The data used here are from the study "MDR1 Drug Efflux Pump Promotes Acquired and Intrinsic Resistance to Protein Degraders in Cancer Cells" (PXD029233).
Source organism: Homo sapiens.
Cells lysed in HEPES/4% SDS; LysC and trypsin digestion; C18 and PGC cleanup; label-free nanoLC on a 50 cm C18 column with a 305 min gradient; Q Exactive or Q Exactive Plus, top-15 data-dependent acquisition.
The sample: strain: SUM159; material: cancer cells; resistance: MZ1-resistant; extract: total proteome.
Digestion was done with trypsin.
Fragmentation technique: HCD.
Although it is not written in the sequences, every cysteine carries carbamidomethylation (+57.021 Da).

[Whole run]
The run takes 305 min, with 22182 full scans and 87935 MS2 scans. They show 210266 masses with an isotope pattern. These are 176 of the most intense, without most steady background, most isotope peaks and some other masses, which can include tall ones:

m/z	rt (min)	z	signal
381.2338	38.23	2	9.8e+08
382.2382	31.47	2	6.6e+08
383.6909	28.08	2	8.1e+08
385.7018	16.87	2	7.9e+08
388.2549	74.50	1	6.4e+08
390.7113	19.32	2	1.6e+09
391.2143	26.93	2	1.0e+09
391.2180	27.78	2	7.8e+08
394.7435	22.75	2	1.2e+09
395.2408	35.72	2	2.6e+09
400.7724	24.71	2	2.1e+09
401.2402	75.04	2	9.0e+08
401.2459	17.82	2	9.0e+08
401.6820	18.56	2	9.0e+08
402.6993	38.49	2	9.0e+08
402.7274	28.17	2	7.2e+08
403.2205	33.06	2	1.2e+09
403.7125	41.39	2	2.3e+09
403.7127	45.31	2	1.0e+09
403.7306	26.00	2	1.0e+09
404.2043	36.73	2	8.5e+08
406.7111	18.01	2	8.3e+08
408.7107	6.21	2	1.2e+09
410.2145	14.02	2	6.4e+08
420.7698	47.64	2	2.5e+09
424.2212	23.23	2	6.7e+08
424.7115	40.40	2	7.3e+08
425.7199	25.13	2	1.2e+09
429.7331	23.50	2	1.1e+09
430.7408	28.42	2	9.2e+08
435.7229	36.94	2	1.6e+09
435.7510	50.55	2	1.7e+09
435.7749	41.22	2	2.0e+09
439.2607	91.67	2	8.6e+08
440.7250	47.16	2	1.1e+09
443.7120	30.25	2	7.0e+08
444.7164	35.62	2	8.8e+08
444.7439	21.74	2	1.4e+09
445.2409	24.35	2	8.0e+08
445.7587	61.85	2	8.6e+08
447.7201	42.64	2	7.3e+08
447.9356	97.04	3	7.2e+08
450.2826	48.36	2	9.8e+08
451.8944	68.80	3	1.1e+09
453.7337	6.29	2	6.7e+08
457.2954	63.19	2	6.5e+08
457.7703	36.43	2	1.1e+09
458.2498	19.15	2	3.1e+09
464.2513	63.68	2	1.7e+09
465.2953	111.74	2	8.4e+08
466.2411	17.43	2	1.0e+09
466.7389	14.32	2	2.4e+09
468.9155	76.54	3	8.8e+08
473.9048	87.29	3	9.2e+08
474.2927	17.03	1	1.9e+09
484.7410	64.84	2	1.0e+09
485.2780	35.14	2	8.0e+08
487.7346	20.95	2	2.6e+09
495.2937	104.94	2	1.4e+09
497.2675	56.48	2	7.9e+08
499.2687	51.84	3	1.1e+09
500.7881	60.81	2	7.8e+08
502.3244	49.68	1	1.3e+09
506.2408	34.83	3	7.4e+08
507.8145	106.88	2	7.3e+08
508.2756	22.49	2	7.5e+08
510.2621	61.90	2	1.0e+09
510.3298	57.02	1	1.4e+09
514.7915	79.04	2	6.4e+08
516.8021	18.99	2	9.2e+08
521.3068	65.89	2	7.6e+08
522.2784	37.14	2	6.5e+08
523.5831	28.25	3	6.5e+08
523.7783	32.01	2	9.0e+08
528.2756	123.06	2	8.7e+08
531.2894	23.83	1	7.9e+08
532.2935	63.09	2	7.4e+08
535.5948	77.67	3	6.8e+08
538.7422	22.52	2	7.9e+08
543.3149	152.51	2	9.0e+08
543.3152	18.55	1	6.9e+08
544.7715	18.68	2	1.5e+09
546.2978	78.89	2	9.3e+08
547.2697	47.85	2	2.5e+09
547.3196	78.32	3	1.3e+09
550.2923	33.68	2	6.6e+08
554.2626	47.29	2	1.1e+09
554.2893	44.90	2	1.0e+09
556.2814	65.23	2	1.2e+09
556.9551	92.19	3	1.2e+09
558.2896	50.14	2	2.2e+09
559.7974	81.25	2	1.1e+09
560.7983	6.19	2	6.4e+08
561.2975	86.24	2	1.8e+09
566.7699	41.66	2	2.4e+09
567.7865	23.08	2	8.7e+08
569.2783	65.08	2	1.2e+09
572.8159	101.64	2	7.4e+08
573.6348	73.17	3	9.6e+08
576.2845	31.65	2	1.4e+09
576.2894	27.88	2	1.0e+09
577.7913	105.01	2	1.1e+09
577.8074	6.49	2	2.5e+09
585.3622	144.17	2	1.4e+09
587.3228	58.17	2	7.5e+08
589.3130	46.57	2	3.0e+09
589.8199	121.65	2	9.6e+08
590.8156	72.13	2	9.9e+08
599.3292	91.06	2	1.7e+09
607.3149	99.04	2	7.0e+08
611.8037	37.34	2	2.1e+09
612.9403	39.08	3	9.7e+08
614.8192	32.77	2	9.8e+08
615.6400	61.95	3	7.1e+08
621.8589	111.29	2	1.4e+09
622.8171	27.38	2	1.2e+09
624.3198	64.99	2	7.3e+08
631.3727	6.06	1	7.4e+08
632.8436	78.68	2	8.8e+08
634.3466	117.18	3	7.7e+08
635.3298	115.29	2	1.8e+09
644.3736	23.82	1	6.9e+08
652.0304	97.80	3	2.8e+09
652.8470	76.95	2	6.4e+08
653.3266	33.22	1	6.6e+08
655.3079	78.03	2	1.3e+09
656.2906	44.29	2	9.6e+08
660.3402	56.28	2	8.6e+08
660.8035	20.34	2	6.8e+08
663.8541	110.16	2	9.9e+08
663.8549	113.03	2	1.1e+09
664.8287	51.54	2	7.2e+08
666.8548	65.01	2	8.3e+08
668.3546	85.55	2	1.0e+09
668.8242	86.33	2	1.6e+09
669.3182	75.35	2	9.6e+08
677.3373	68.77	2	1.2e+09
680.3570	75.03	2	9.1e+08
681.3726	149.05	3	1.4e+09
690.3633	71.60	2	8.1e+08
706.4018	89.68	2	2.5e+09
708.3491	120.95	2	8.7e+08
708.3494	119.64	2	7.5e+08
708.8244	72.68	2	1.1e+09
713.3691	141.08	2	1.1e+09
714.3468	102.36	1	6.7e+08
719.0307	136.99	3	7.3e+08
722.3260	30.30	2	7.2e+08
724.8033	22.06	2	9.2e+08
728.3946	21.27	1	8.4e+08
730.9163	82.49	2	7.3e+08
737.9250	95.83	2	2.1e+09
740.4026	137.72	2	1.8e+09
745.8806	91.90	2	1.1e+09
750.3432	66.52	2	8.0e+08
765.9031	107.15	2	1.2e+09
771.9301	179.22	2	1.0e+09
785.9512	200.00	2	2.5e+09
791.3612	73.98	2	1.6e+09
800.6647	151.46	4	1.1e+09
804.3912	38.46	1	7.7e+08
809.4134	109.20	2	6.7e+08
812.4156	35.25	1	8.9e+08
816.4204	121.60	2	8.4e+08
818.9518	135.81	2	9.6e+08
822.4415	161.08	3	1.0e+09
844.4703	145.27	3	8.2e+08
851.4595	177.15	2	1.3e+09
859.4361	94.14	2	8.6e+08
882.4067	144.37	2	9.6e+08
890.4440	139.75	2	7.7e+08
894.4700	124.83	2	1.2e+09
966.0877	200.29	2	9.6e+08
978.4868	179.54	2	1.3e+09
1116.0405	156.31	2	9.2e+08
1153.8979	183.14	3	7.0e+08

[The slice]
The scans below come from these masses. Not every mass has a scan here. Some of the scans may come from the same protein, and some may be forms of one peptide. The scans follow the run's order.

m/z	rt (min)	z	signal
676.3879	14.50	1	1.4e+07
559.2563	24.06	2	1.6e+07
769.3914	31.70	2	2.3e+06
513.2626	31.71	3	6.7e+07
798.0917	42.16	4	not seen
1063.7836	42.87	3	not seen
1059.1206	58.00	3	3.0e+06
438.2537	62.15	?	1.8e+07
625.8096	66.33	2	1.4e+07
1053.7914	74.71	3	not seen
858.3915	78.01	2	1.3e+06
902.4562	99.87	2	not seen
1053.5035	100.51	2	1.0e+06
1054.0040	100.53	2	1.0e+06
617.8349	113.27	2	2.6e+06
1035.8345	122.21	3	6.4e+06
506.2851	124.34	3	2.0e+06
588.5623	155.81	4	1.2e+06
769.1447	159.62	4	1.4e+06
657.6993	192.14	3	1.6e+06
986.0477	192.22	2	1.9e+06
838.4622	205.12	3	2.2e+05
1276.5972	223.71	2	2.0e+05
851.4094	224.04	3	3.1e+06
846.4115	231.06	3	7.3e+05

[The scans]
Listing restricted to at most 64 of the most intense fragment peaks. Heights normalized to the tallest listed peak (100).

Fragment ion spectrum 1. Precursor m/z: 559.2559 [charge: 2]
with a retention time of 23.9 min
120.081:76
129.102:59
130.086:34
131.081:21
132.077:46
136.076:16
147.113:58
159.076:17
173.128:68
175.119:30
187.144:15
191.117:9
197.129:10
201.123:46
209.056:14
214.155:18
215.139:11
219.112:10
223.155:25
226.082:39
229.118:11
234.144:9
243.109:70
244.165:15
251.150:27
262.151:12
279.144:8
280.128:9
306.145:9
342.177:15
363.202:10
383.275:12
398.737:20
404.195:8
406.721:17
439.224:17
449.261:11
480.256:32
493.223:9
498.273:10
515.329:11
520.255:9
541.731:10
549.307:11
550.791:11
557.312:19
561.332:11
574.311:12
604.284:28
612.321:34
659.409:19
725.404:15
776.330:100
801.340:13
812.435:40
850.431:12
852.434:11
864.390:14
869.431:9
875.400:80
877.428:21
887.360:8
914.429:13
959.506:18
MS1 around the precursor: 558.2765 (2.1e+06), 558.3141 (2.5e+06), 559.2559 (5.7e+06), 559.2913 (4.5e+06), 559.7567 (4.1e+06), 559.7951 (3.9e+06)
Assigned peaks: y1 at 175.119, y4 at 604.284, y6 at 776.330, y7 at 875.400, b2 at 243.109, b3 at 342.177, y8-H2O²⁺ at 493.223, b2-NH3 at 226.082
Call: NQVGDENWR, probability 0.99
Apparently also in the isolation window: SAFSINHVSR (2+, m/z 559.29): b2 at 159.076, y2 at 262.151, b3 at 306.145, y5 at 612.321, y6 at 725.404, y7 at 812.435, y8 at 959.506

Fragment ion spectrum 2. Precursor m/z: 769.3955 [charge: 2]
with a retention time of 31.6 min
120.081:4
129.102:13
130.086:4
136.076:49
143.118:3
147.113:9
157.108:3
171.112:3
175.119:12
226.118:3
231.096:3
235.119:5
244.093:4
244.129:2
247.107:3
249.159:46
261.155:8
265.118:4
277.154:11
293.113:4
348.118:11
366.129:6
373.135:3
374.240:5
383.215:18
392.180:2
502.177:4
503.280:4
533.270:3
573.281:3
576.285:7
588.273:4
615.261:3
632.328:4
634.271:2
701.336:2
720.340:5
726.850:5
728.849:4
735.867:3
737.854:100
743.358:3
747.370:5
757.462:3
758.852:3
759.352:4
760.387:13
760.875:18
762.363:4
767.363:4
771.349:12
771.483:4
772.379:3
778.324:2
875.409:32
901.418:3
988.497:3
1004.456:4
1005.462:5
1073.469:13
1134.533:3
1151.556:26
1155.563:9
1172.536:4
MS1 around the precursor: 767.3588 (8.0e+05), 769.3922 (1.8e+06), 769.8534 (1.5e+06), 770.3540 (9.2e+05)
Assigned peaks: y1 at 175.119, y3 at 383.215, b10 at 1155.563, y1-H2O at 157.108, parent-H2O²⁺ at 760.387, parent-NH3²⁺ at 760.875
Call: RTSPEELLNDHAR, probability 0.35 or something unlisted, probability 0.65

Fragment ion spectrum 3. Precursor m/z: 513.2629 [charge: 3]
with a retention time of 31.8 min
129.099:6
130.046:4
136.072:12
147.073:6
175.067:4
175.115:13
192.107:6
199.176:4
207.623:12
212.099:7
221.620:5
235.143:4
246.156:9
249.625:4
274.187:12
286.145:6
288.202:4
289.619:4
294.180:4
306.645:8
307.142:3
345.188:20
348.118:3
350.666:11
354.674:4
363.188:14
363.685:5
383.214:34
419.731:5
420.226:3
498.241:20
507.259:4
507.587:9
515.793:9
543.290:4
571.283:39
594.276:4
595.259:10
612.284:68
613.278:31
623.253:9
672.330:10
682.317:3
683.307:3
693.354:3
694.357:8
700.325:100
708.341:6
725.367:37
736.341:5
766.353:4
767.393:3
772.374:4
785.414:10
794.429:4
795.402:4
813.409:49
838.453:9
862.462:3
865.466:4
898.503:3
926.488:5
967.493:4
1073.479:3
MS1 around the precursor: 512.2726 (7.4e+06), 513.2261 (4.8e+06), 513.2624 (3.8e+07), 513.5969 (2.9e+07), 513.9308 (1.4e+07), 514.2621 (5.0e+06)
Assigned peaks: y2 at 246.156, y3 at 383.214, y4 at 498.241, y4²⁺ at 249.625, y5 at 612.284, y5²⁺ at 306.645, y6 at 725.367, y6²⁺ at 363.188, y7 at 838.453, y7²⁺ at 419.731, y8 at 967.493, b3 at 345.188, b5 at 571.283, b5²⁺ at 286.145, b6 at 700.325, b6²⁺ at 350.666, b7 at 813.409, b8 at 926.488, y5-H2O at 594.276, y5-NH3 at 595.259, y6-NH3 at 708.341, y6-NH3²⁺ at 354.674, b6-H2O at 682.317, b7-H2O at 795.402, a5 at 543.290, a6 at 672.330, a7 at 785.414, a8 at 898.503, parent-H2O³⁺ at 507.259, parent-NH3³⁺ at 507.587
Call: RTSPEELLNDHAR, probability 0.99

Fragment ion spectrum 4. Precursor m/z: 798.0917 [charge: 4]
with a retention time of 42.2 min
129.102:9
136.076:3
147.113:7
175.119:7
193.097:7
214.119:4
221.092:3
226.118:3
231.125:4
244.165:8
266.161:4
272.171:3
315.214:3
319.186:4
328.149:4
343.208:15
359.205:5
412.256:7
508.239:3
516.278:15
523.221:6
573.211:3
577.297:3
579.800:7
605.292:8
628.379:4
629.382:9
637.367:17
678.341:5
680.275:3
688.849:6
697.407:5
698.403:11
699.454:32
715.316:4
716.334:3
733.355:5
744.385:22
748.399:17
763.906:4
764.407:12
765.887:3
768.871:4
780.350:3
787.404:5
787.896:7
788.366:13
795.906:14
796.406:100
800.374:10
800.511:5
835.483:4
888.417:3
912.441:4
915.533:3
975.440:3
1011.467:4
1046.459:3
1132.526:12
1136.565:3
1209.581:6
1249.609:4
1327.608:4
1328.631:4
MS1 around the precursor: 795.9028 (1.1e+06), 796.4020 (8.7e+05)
Assigned peaks: y1 at 147.113, y2 at 244.165, y4 at 412.256, y6 at 637.367, y6²⁺ at 319.186, y10 at 1011.467, y12 at 1209.581, y12²⁺ at 605.292, y15²⁺ at 768.871, b3 at 343.208, b6 at 715.316, b9²⁺ at 523.221, b12²⁺ at 680.275, y1-H2O at 129.102, a3 at 315.214
Call: RSVPCDSNEANEM(+15.99)M(+15.99)PETPTGDSDPQPAPK, probability 0.90

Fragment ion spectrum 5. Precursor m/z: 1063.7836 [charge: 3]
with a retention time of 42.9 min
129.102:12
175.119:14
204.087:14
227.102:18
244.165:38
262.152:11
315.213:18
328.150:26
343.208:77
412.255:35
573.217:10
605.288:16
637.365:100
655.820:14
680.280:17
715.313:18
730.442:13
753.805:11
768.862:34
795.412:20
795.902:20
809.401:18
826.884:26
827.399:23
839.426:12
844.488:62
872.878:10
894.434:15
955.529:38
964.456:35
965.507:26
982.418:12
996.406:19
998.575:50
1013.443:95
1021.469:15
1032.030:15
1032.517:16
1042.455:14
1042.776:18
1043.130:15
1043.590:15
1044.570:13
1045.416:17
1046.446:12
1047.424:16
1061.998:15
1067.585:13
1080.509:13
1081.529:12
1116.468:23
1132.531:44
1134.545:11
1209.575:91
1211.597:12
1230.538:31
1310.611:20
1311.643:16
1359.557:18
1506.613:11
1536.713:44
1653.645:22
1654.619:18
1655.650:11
The same neutral mass as scan 4, in a different charge state. The peaks in common include that scan's b6, b12²⁺, y2, y4, y6, y12, y12²⁺ and y15²⁺.
Assigned peaks: y2 at 244.165, y4 at 412.255, y6 at 637.365, y8 at 839.426, y12 at 1209.575, y12²⁺ at 605.288, y13 at 1310.611, y13²⁺ at 655.820, y15 at 1536.713, y15²⁺ at 768.862, b3 at 343.208, b6 at 715.313, b9 at 1045.416, b10 at 1116.468, b11 at 1230.538, b12 at 1359.557, b12²⁺ at 680.280, b13 at 1506.613, b13²⁺ at 753.805, b14 at 1653.645, y1-H2O at 129.102, y5-NH3²⁺ at 262.152, a3 at 315.213, parent-CH4SO³⁺ at 1042.455, int PE at 227.102, int PET at 328.150, int PTGDSD at 573.217
Call: RSVPCDSNEANEM(+15.99)M(+15.99)PETPTGDSDPQPAPK, probability 0.99

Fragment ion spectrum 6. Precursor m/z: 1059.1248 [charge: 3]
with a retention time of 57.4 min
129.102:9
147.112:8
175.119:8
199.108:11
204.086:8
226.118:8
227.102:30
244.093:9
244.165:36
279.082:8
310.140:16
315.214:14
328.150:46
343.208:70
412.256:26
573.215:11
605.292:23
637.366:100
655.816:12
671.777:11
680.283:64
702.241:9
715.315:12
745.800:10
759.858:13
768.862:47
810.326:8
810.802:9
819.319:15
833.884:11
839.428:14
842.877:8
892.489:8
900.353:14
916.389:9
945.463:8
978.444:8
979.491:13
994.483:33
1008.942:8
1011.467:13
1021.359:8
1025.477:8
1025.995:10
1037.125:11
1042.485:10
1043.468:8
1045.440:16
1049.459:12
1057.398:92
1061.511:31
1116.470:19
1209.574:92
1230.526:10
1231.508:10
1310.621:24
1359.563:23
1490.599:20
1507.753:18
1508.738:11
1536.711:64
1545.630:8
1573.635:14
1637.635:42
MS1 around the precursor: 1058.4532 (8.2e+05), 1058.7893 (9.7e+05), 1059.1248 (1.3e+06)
Assigned peaks: y1 at 147.112, y2 at 244.165, y4 at 412.256, y6 at 637.366, y8 at 839.428, y10 at 1011.467, y12 at 1209.574, y12²⁺ at 605.292, y13 at 1310.621, y13²⁺ at 655.816, y15 at 1536.711, y15²⁺ at 768.862, b3 at 343.208, b6 at 715.315, b8 at 916.389, b9 at 1045.440, b10 at 1116.470, b11 at 1230.526, b12 at 1359.563, b12²⁺ at 680.283, b13 at 1490.599, b13²⁺ at 745.800, b14 at 1637.635, b14²⁺ at 819.319, y1-H2O at 129.102, y15-H2O²⁺ at 759.858, b12-NH3²⁺ at 671.777, b14-CH4SO at 1573.635, b14-H2O²⁺ at 810.326, b14-NH3²⁺ at 810.802, a3 at 315.214, parent-CH4SO³⁺ at 1037.125, int TP at 199.108, int PQ at 226.118, int PE at 227.102, int NE at 244.093, int MM(+15.99) at 279.082, int PET-H2O at 310.140, int PET at 328.150, int PTGDSD at 573.215
Call: RSVPCDSNEANEMM(+15.99)PETPTGDSDPQPAPK picked at isotope +2, probability 0.98

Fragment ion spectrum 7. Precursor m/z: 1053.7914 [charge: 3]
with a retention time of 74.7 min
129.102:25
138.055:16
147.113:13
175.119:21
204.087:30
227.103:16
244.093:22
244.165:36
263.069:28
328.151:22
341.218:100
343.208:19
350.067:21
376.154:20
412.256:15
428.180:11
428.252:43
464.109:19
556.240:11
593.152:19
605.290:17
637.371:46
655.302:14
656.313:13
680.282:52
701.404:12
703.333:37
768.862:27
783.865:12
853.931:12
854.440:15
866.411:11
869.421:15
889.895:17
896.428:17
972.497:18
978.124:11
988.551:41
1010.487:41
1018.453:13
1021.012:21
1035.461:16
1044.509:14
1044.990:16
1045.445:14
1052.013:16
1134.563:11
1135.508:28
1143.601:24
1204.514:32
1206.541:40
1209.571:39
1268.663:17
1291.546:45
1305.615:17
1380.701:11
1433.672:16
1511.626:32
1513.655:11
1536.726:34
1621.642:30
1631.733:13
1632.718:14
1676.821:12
Assigned peaks: y1 at 147.113, y2 at 244.165, y4 at 412.256, y6 at 637.371, y12 at 1209.571, y12²⁺ at 605.290, y15 at 1536.726, y15²⁺ at 768.862, b3 at 343.208, b9 at 1045.445, b12²⁺ at 680.282, b14 at 1621.642, y1-H2O at 129.102, int PET at 328.151, int SDPQ at 428.180
Call: RSVPCDSNEANEMMPETPTGDSDPQPAPK picked at isotope +2, probability 0.90

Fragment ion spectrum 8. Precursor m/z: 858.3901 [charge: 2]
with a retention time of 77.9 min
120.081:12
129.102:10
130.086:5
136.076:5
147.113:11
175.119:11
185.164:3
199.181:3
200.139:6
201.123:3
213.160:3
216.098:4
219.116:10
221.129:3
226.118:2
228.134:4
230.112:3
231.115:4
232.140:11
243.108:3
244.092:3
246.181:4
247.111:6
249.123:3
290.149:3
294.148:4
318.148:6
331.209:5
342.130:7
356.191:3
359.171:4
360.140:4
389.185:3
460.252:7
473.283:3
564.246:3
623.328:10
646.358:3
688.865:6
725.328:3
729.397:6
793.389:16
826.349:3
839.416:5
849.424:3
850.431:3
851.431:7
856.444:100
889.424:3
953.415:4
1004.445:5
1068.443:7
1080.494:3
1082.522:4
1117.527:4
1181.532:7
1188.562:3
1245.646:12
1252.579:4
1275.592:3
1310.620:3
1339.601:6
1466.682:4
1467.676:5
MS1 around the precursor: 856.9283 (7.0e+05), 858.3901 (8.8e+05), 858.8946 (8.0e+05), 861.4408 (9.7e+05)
Assigned peaks: y1 at 175.119, y2 at 232.140, y3 at 331.209, y4 at 460.252, y6 at 646.358, y7 at 793.389, y8 at 953.415, y9 at 1068.443, y10 at 1181.532, y11 at 1252.579, y12 at 1339.601, y13 at 1467.676, b2 at 249.123, y8-CH4SO at 889.424, y9-CH4SO at 1004.445, y10-CH4SO at 1117.527, y13-H2O²⁺ at 725.328, b2-H2O at 231.115, b3-H2O at 359.171, a2 at 221.129, F immonium at 120.081
Call: FTQSALDCM(+15.99)SVEVGR, probability 0.99

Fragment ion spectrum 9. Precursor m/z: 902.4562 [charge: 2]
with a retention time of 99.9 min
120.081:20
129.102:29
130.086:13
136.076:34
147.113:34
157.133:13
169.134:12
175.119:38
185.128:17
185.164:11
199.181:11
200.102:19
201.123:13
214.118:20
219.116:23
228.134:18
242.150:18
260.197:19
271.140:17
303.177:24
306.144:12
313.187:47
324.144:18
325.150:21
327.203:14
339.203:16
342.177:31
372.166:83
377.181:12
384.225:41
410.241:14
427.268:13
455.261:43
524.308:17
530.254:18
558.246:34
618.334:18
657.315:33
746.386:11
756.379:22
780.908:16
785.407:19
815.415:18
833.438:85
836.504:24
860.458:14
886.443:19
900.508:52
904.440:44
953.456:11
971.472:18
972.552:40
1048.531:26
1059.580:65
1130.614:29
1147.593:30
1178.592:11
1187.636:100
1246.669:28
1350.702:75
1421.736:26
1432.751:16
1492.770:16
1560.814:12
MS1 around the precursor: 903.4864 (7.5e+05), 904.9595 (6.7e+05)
Assigned peaks: y1 at 147.113, y2 at 260.197, y4 at 524.308, y7 at 833.438, y9 at 1048.531, y10 at 1147.593, y11 at 1246.669, y12 at 1432.751, y13²⁺ at 785.407, b3 at 372.166, b4 at 558.246, b5 at 657.315, b6 at 756.379, b8 at 971.472, y1-H2O at 129.102, y1-NH3 at 130.086, b8-H2O at 953.456, a4 at 530.254, Y immonium at 136.076
Call: YAHWVVSQPPDTYLK, probability 0.99

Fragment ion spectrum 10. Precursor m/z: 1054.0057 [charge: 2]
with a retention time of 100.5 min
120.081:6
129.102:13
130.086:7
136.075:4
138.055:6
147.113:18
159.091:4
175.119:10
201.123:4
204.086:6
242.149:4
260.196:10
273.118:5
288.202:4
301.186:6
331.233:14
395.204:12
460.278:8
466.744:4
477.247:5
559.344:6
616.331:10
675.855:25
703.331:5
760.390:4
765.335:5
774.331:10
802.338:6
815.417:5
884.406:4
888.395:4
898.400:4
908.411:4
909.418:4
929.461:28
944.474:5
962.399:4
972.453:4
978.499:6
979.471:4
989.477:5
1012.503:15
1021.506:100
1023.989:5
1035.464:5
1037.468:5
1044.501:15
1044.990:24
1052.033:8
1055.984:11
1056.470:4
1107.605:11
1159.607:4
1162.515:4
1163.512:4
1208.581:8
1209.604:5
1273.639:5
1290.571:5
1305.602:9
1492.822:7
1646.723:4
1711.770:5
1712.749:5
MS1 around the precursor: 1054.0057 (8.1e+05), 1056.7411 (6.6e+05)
Assigned peaks: y1 at 147.113, y2 at 260.196, y3 at 331.233, y4 at 460.278, y5 at 559.344, y11 at 1273.639, y14²⁺ at 815.417, b8 at 962.399, b10 at 1162.515, b11 at 1290.571, b13²⁺ at 774.331, b14 at 1646.723, b15²⁺ at 888.395, y1-H2O at 129.102, y1-NH3 at 130.086, b13-H2O²⁺ at 765.335, b15-CH4SO at 1711.770, parent-CH4SO²⁺ at 1021.506, parent-H2O²⁺ at 1044.501, parent-NH3²⁺ at 1044.990, b10 M+1 at 1163.512
Call: EM(+15.99)AEERAESLQQEVEALK picked at isotope +1, probability 0.99

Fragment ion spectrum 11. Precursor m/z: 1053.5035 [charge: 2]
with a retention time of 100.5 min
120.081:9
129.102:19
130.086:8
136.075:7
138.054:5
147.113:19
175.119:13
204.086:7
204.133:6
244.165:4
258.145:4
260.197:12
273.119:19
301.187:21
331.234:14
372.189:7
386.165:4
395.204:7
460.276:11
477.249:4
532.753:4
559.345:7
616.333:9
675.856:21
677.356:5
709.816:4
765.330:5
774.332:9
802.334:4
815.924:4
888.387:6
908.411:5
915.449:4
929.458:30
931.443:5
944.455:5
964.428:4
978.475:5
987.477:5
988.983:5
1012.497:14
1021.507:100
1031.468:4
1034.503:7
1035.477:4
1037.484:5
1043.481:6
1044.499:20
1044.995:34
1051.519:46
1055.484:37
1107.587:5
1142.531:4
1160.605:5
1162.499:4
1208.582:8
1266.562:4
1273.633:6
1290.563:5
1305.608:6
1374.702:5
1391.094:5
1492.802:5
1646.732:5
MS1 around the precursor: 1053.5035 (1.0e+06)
Assigned peaks: y1 at 147.113, y2 at 260.197, y3 at 331.234, y4 at 460.276, y5 at 559.345, y17²⁺ at 988.983, b10 at 1162.499, b11 at 1290.563, b12²⁺ at 709.816, b13²⁺ at 774.332, b14 at 1646.732, b15²⁺ at 888.387, y1-H2O at 129.102, y1-NH3 at 130.086, b13-H2O²⁺ at 765.330, parent-CH4SO²⁺ at 1021.507, parent-H2O²⁺ at 1044.499, parent-NH3²⁺ at 1044.995, int QQE at 386.165
Call: EM(+15.99)AEERAESLQQEVEALK, probability 0.99

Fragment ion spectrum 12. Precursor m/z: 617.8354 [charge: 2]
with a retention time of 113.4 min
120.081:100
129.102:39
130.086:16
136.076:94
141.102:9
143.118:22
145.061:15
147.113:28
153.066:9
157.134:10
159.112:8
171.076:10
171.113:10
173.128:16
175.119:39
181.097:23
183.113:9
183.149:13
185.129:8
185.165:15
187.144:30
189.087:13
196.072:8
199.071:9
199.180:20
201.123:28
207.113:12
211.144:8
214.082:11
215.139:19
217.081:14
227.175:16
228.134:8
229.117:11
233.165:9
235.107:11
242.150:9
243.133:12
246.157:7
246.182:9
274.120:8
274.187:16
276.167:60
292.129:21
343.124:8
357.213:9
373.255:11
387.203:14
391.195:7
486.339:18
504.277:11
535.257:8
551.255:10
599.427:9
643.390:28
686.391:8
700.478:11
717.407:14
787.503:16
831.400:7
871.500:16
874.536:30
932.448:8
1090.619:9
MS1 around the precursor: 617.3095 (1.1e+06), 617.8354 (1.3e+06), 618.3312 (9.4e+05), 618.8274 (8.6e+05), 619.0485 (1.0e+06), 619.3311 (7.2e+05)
Assigned peaks: y1 at 175.119, y2 at 274.187, y3 at 373.255, y4 at 486.339, y5 at 599.427, y6 at 700.478, y7 at 787.503, y8 at 874.536, y10 at 1090.619, b1 at 145.061, b2-H2O at 214.082, b3-H2O at 343.124
Call: (+43.01)-TSESSTILVVR, probability 0.85 or something unlisted, probability 0.15

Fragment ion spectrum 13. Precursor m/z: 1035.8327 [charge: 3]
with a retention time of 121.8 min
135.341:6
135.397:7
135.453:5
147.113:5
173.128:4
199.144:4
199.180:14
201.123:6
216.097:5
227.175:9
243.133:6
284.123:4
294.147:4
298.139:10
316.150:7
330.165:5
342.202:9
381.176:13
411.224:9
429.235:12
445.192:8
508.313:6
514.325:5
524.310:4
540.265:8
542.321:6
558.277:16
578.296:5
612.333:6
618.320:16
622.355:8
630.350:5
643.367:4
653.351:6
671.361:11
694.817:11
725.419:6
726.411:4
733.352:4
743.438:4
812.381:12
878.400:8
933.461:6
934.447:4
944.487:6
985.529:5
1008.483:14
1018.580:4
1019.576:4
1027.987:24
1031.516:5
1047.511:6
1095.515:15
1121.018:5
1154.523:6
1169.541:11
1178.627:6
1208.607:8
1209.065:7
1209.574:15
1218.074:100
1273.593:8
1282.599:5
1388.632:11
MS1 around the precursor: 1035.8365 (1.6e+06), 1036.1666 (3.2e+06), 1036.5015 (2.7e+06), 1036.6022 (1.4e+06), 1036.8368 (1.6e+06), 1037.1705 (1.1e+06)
Assigned peaks: y1 at 147.113, y5 at 618.320, y6 at 733.352, y8 at 933.461, y12 at 1388.632, y12²⁺ at 694.817, y19²⁺ at 1027.987, y21²⁺ at 1121.018, y22²⁺ at 1169.541, y23²⁺ at 1218.074, y24²⁺ at 1282.599, b2 at 227.175, b3 at 342.202, b4 at 429.235, b5 at 542.321, b6 at 671.361, y23-H2O²⁺ at 1209.065, y24-H2O²⁺ at 1273.593, b4-H2O at 411.224, b5-H2O at 524.310, b6-H2O at 653.351, a2 at 199.180, a5 at 514.325, a6 at 643.367, int SL-CO at 173.128, int SL at 201.123, int TN at 216.097, int LE at 243.133, int PGE at 284.123, int LDS-H2O at 298.139, int LDS at 316.150, int SLE at 330.165, int EPPG at 381.176, int DSLE at 445.192, y23-H2O²⁺ M+1 at 1209.574
Call: LLDSLEPPGEPGPSTNIPENDTVDGREEK, probability 0.90

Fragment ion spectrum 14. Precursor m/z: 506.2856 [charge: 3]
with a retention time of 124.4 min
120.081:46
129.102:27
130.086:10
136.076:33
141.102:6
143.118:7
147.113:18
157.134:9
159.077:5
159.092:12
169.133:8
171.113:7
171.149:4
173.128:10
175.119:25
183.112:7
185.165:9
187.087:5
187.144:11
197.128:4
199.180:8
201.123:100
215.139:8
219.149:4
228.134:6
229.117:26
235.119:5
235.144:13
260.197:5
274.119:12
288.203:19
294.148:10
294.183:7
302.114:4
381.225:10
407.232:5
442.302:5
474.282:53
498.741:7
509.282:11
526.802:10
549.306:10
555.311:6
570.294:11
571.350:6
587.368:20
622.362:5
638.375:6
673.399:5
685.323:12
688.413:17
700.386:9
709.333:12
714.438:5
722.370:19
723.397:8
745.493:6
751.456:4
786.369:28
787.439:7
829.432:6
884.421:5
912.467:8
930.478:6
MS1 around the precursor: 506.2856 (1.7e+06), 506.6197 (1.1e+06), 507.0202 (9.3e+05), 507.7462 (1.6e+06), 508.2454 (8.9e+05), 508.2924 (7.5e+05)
Assigned peaks: y1 at 175.119, y2 at 288.203, y3 at 474.282, y4 at 587.368, y4²⁺ at 294.183, y5 at 688.413, b4 at 442.302, b5 at 571.350, b6 at 700.386, b7 at 829.432, b8 at 930.478, b8-H2O at 912.467, W immonium at 159.092
Call: KLSLEEETLWLR, probability 0.99

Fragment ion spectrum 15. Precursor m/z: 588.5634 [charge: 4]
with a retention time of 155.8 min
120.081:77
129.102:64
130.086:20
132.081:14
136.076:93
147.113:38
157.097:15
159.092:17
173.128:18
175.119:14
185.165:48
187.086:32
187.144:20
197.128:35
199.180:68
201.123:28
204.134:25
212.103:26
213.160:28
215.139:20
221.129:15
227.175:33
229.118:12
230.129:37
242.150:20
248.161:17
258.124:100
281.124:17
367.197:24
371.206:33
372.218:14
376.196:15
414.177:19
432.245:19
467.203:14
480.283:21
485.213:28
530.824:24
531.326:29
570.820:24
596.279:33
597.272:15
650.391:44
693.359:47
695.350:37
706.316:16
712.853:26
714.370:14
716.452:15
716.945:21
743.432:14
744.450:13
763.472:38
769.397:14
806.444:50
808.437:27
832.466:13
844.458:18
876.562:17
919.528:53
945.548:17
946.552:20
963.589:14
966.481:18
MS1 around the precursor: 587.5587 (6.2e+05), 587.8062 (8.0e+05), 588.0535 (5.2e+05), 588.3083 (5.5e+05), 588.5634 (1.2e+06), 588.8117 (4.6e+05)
Assigned peaks: no ion series assigned
Call: no peptide assigned
Part of the spectrum fits: NPSLLGILYGK (2+, m/z 587.85): y1 at 147.113, y2 at 204.134, b2 at 212.103, y3 at 367.197, y4 at 480.283, y6 at 650.391, y7 at 763.472, y9 at 963.589

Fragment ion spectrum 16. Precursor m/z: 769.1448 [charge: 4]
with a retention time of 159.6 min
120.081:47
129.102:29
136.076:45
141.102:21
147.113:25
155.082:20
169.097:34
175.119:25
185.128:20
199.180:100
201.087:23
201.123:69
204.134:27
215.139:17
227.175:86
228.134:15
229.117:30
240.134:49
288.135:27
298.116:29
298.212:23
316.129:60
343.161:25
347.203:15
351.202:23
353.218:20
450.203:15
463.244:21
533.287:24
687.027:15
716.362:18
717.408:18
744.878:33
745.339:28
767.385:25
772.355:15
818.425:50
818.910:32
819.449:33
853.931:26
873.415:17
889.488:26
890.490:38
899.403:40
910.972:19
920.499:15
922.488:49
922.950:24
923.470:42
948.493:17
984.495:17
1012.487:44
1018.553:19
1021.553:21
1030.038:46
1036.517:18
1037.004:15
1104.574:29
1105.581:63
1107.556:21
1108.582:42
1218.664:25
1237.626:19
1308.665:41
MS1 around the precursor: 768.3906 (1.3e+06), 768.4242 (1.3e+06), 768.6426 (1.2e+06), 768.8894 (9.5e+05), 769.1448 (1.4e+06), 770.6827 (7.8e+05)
Assigned peaks: y1 at 147.113, y3 at 463.244, y9 at 1107.556, y12²⁺ at 716.362, y13²⁺ at 744.878, y15²⁺ at 853.931, y19²⁺ at 1030.038, y19³⁺ at 687.027, b7 at 745.339, b9 at 899.403, b9²⁺ at 450.203, b10 at 1012.487, y1-H2O at 129.102, b10-CH4SO at 948.493, a10 at 984.495, int PAA at 240.134, int IPAA at 353.218, F immonium at 120.081
Call: RM(+15.99)PGTDAPGIPAALAFGPQVSDTLLDCRK picked at isotope +3, probability 0.75 or RMP(+15.99)GTDAPGIPAALAFGPQVSDTLLDCRK picked at isotope +3, probability 0.10
The site of the modification is ambiguous.

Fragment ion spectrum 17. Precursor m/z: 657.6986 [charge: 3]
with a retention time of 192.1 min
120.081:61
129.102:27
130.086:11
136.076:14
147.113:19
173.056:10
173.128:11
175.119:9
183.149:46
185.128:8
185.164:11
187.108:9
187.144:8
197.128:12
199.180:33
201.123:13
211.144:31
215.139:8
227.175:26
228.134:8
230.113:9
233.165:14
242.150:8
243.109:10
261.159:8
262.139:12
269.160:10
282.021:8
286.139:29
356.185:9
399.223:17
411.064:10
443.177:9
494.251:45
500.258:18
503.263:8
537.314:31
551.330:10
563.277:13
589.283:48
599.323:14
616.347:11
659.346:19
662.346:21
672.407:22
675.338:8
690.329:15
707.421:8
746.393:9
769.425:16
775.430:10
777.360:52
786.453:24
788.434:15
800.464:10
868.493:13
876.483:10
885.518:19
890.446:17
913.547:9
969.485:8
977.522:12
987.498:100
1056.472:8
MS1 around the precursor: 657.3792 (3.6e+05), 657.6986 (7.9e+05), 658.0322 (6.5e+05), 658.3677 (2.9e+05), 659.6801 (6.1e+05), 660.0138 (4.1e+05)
Assigned peaks: y1 at 147.113, y2 at 262.139, y5 at 589.283, y6 at 690.329, y7 at 777.360, y8 at 890.446, y9 at 987.498, y9²⁺ at 494.251, b2 at 261.159, b4 at 503.263, b5 at 616.347, b7 at 786.453, b8 at 885.518, y1-H2O at 129.102, y1-NH3 at 130.086, y5-H2O²⁺ at 286.139, y9-H2O at 969.485, b5-NH3 at 599.323, b7-NH3 at 769.425, b8-NH3 at 868.493, a2 at 233.165, int LS-CO at 173.128, int PL-CO at 183.149, int VP at 197.128, int LL-CO at 199.180, int LS at 201.123, int PL at 211.144, int LL at 227.175, int IN at 228.134, int QL at 242.150, int NQ at 243.109, int PLST at 399.223, int PTED at 443.177, F immonium at 120.081
Call: FINQLLGVVPLSTPTEDK, probability 0.99

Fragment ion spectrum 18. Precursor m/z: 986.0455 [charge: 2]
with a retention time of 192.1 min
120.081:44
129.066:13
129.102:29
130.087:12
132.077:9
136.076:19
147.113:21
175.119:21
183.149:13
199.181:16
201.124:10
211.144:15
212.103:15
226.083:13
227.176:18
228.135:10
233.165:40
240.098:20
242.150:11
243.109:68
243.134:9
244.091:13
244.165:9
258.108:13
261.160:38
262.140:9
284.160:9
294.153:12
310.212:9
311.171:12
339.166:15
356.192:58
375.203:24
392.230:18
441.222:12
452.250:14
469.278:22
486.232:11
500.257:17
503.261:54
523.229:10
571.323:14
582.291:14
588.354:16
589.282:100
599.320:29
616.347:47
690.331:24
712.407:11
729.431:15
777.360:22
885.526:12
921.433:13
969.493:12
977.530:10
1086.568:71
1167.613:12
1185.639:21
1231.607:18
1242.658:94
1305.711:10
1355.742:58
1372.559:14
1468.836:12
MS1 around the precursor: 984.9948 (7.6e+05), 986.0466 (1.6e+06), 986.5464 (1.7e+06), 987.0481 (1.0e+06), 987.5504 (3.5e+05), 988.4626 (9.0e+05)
Same neutral mass as scan 17, in a different charge state and at about the same time. Recurring here: that scan's b4, b5, b8, y1, y2, y5, y6 and y7.
Assigned peaks: y1 at 147.113, y2 at 262.140, y5 at 589.282, y6 at 690.331, y7 at 777.360, y10 at 1086.568, y11 at 1185.639, y12 at 1242.658, y13 at 1355.742, y14 at 1468.836, b2 at 261.160, b3 at 375.203, b4 at 503.261, b5 at 616.347, b6 at 729.431, b8 at 885.526, y1-H2O at 129.102, y1-NH3 at 130.087, y9-H2O at 969.493, b4-NH3 at 486.232, b5-NH3 at 599.320, b6-NH3 at 712.407, a2 at 233.165, a5 at 588.354, parent-NH3²⁺ at 977.530, int PL-CO at 183.149, int LL-CO at 199.181, int LS at 201.124, int PL at 211.144, int LL at 227.176, int IN at 228.135, int QL at 242.150, int NQ at 243.109, int VPL at 310.212, int INQ at 356.192, int INQL at 469.278, F immonium at 120.081
Call: FINQLLGVVPLSTPTEDK, probability 0.99

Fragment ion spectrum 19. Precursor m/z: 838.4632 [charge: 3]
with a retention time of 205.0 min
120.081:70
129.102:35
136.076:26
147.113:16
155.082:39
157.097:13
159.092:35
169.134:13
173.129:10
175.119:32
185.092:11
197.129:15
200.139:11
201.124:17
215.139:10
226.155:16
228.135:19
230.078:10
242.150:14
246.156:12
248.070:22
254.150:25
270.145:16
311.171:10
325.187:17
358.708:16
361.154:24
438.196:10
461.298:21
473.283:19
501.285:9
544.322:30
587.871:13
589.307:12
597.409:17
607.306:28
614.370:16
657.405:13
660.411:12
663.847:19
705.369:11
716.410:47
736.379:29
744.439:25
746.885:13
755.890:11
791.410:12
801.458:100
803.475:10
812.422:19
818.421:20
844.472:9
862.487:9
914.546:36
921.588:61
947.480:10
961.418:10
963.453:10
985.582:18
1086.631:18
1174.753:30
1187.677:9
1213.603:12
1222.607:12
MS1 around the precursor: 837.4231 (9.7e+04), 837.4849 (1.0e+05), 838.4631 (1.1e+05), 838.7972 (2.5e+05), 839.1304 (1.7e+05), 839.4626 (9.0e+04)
Assigned peaks: y1 at 175.119, y2 at 246.156, y4 at 473.283, y5 at 544.322, y6 at 657.405, y7 at 744.439, y8 at 801.458, y9 at 914.546, y10 at 985.582, y11 at 1086.631, y12 at 1187.677, b11 at 1213.603, b11²⁺ at 607.306, b12²⁺ at 663.847, b13-H2O²⁺ at 705.369, b14-H2O²⁺ at 755.890, b15-H2O²⁺ at 791.410, int ALG at 242.150, F immonium at 120.081
Call: FM(+15.99)VHPAISSINLTTALGSLANIAR, probability 0.90

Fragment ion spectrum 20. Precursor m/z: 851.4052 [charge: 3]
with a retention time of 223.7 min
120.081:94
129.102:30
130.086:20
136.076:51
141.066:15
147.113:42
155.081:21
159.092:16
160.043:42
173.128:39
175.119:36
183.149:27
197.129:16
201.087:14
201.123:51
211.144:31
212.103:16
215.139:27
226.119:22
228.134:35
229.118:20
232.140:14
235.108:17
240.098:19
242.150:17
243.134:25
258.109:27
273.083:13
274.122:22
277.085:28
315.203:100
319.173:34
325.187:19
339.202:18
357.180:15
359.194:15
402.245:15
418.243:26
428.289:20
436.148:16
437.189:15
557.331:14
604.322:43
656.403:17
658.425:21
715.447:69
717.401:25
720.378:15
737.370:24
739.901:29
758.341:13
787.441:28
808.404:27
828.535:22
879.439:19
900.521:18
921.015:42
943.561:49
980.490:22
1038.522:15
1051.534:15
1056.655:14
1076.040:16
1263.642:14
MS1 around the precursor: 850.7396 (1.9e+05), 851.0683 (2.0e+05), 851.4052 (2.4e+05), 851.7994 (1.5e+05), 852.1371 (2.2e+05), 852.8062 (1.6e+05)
Assigned peaks: y1 at 147.113, y3 at 315.203, y4 at 428.289, y5 at 557.331, y6 at 656.403, y7 at 787.441, y8 at 900.521, b2 at 228.134, b3 at 325.187, y1-H2O at 129.102, y1-NH3 at 130.086, y2-NH3 at 201.123, int PLQ at 339.202, F immonium at 120.081
Call: INPLQM(+15.99)EEEEFM(+15.99)EIMVEIPAK, probability 0.90

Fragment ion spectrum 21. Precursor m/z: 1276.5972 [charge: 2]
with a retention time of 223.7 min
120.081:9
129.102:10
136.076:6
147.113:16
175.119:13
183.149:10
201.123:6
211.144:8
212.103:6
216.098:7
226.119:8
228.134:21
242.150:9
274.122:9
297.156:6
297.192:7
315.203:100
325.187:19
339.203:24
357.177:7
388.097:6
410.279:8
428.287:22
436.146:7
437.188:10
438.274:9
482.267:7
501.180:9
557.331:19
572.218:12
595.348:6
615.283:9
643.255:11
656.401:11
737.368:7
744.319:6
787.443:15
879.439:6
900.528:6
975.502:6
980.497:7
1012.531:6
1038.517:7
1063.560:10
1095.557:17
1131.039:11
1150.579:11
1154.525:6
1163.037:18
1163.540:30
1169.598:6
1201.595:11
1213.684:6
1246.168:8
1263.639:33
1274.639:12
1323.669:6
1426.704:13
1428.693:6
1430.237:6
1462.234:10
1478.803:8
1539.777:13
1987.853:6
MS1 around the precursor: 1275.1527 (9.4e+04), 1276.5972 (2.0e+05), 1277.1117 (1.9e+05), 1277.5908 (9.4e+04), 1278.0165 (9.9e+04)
The same neutral mass as scan 20, at another charge and at about the same time. Shared peaks include scan 20's b3, y1, y3, y4, y5, y6, y7 and y8.
Assigned peaks: y1 at 147.113, y3 at 315.203, y4 at 428.287, y5 at 557.331, y6 at 656.401, y7 at 787.443, y8 at 900.528, y11 at 1323.669, y19²⁺ at 1163.037, b2 at 228.134, b3 at 325.187, b4 at 438.274, y1-H2O at 129.102, y2-NH3 at 201.123, y4-H2O at 410.279, y9-NH3 at 1012.531, y19-CH4SO²⁺ at 1131.039, y19-NH3²⁺ at 1154.525, a3 at 297.192, int PLQ at 339.203, int PLQM(+15.99)E at 615.283, int PLQM(+15.99)EE at 744.319, F immonium at 120.081, y19²⁺ M+1 at 1163.540
Call: INPLQM(+15.99)EEEEFM(+15.99)EIMVEIPAK, probability 0.90

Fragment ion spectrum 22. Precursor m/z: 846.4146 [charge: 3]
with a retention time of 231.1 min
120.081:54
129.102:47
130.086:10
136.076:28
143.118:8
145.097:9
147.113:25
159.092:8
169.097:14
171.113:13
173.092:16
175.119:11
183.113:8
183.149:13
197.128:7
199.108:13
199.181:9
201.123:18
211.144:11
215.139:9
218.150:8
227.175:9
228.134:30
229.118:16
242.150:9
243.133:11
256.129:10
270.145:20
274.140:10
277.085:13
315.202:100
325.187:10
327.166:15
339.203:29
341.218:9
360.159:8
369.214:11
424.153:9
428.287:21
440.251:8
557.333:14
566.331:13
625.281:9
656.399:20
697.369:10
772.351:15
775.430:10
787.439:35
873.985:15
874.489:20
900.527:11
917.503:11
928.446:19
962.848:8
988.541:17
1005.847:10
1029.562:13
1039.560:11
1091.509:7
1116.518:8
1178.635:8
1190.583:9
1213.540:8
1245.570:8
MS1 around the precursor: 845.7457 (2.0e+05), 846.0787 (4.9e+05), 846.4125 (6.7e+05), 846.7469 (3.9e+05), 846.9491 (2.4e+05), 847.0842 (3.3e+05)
Assigned peaks: y1 at 147.113, y2 at 218.150, y3 at 315.202, y4 at 428.287, y5 at 557.333, y6 at 656.399, y7 at 787.439, y8 at 900.527, y9 at 1029.562, b2 at 228.134, b3 at 325.187, b5 at 566.331, b6 at 697.369, b10 at 1213.540, y1-H2O at 129.102, y1-NH3 at 130.086, y2-NH3 at 201.123, int PA at 169.097, int PL-CO at 183.149, int PL at 211.144, int EI-CO at 215.139, int VE at 229.118, int LQ at 242.150, int EI at 243.133, int M(+15.99)E at 277.085, int PLQ at 339.203, int MVE at 360.159, int EFM(+15.99) at 424.153, F immonium at 120.081
Call: INPLQMEEEEFM(+15.99)EIMVEIPAK picked at isotope +1, probability 0.99

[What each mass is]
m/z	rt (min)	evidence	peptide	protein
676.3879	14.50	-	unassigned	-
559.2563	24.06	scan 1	NQVGDENWR	TNPO1
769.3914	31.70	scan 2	RTSPEELLNDHAR (only a guess)	SPANXA1 (or a close relative), if the peptide is right
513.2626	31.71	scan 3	RTSPEELLNDHAR	SPANXA1 (or a close relative)
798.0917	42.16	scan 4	RSVPCDSNEANEM(+15.99)M(+15.99)PETPTGDSDPQPAPK	SPANXA1
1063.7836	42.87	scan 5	RSVPCDSNEANEM(+15.99)M(+15.99)PETPTGDSDPQPAPK	SPANXA1
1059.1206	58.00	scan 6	RSVPCDSNEANEMM(+15.99)PETPTGDSDPQPAPK picked at isotope +2	SPANXA1
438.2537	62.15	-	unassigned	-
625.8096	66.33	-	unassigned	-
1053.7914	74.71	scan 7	RSVPCDSNEANEMMPETPTGDSDPQPAPK picked at isotope +2	SPANXA1
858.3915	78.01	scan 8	FTQSALDCM(+15.99)SVEVGR	DCTN1
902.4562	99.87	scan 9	YAHWVVSQPPDTYLK	TNPO1
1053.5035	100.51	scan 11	EM(+15.99)AEERAESLQQEVEALK	DCTN1
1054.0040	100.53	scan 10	EM(+15.99)AEERAESLQQEVEALK picked at isotope +1	DCTN1
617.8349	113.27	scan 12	(+43.01)-TSESSTILVVR	SPANXA1 (or a close relative)
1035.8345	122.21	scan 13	LLDSLEPPGEPGPSTNIPENDTVDGREEK	TFG
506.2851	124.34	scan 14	KLSLEEETLWLR	NAA25
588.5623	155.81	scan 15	unassigned	-
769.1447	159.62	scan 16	RM(+15.99)PGTDAPGIPAALAFGPQVSDTLLDCRK picked at isotope +3 (site uncertain)	DCTN1
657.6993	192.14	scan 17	FINQLLGVVPLSTPTEDK	NAA25
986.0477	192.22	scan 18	FINQLLGVVPLSTPTEDK	NAA25
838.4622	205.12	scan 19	FM(+15.99)VHPAISSINLTTALGSLANIAR	SYMPK
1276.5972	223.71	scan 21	INPLQM(+15.99)EEEEFM(+15.99)EIMVEIPAK	SPANXA1 (or a close relative)
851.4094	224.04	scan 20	INPLQM(+15.99)EEEEFM(+15.99)EIMVEIPAK	SPANXA1 (or a close relative)
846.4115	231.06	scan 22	INPLQMEEEEFM(+15.99)EIMVEIPAK picked at isotope +1	SPANXA1 (or a close relative)

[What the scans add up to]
- Scans 1 and 9: 2 peptides of Transportin-1 (TNPO1, Q92973). These scans cover residues 473-487 and 870-878 of its 898 residues.
- Scans 3, 4, 5, 6, 7, 12, 20, 21 and 22: 4 peptides of Sperm protein associated with the nucleus on the X chromosome A (SPANXA1, Q9NS26). These scans cover residues 12-40, 44-54, 61-73 and 77-97 of its 97 residues. 3 of the peptides could also come from a close relative. Scan 2 may belong here too.
- Scans 8, 10, 11 and 16: 3 peptides of Dynactin subunit 1 (DCTN1, Q14203). These scans cover residues 312-329, 752-766 and 804-832 of its 1278 residues.
- Scans 14, 17 and 18: 2 peptides of N-alpha-acetyltransferase 25, NatB auxiliary subunit (NAA25, Q14CX7). These scans cover residues 384-401 and 677-688 of its 972 residues.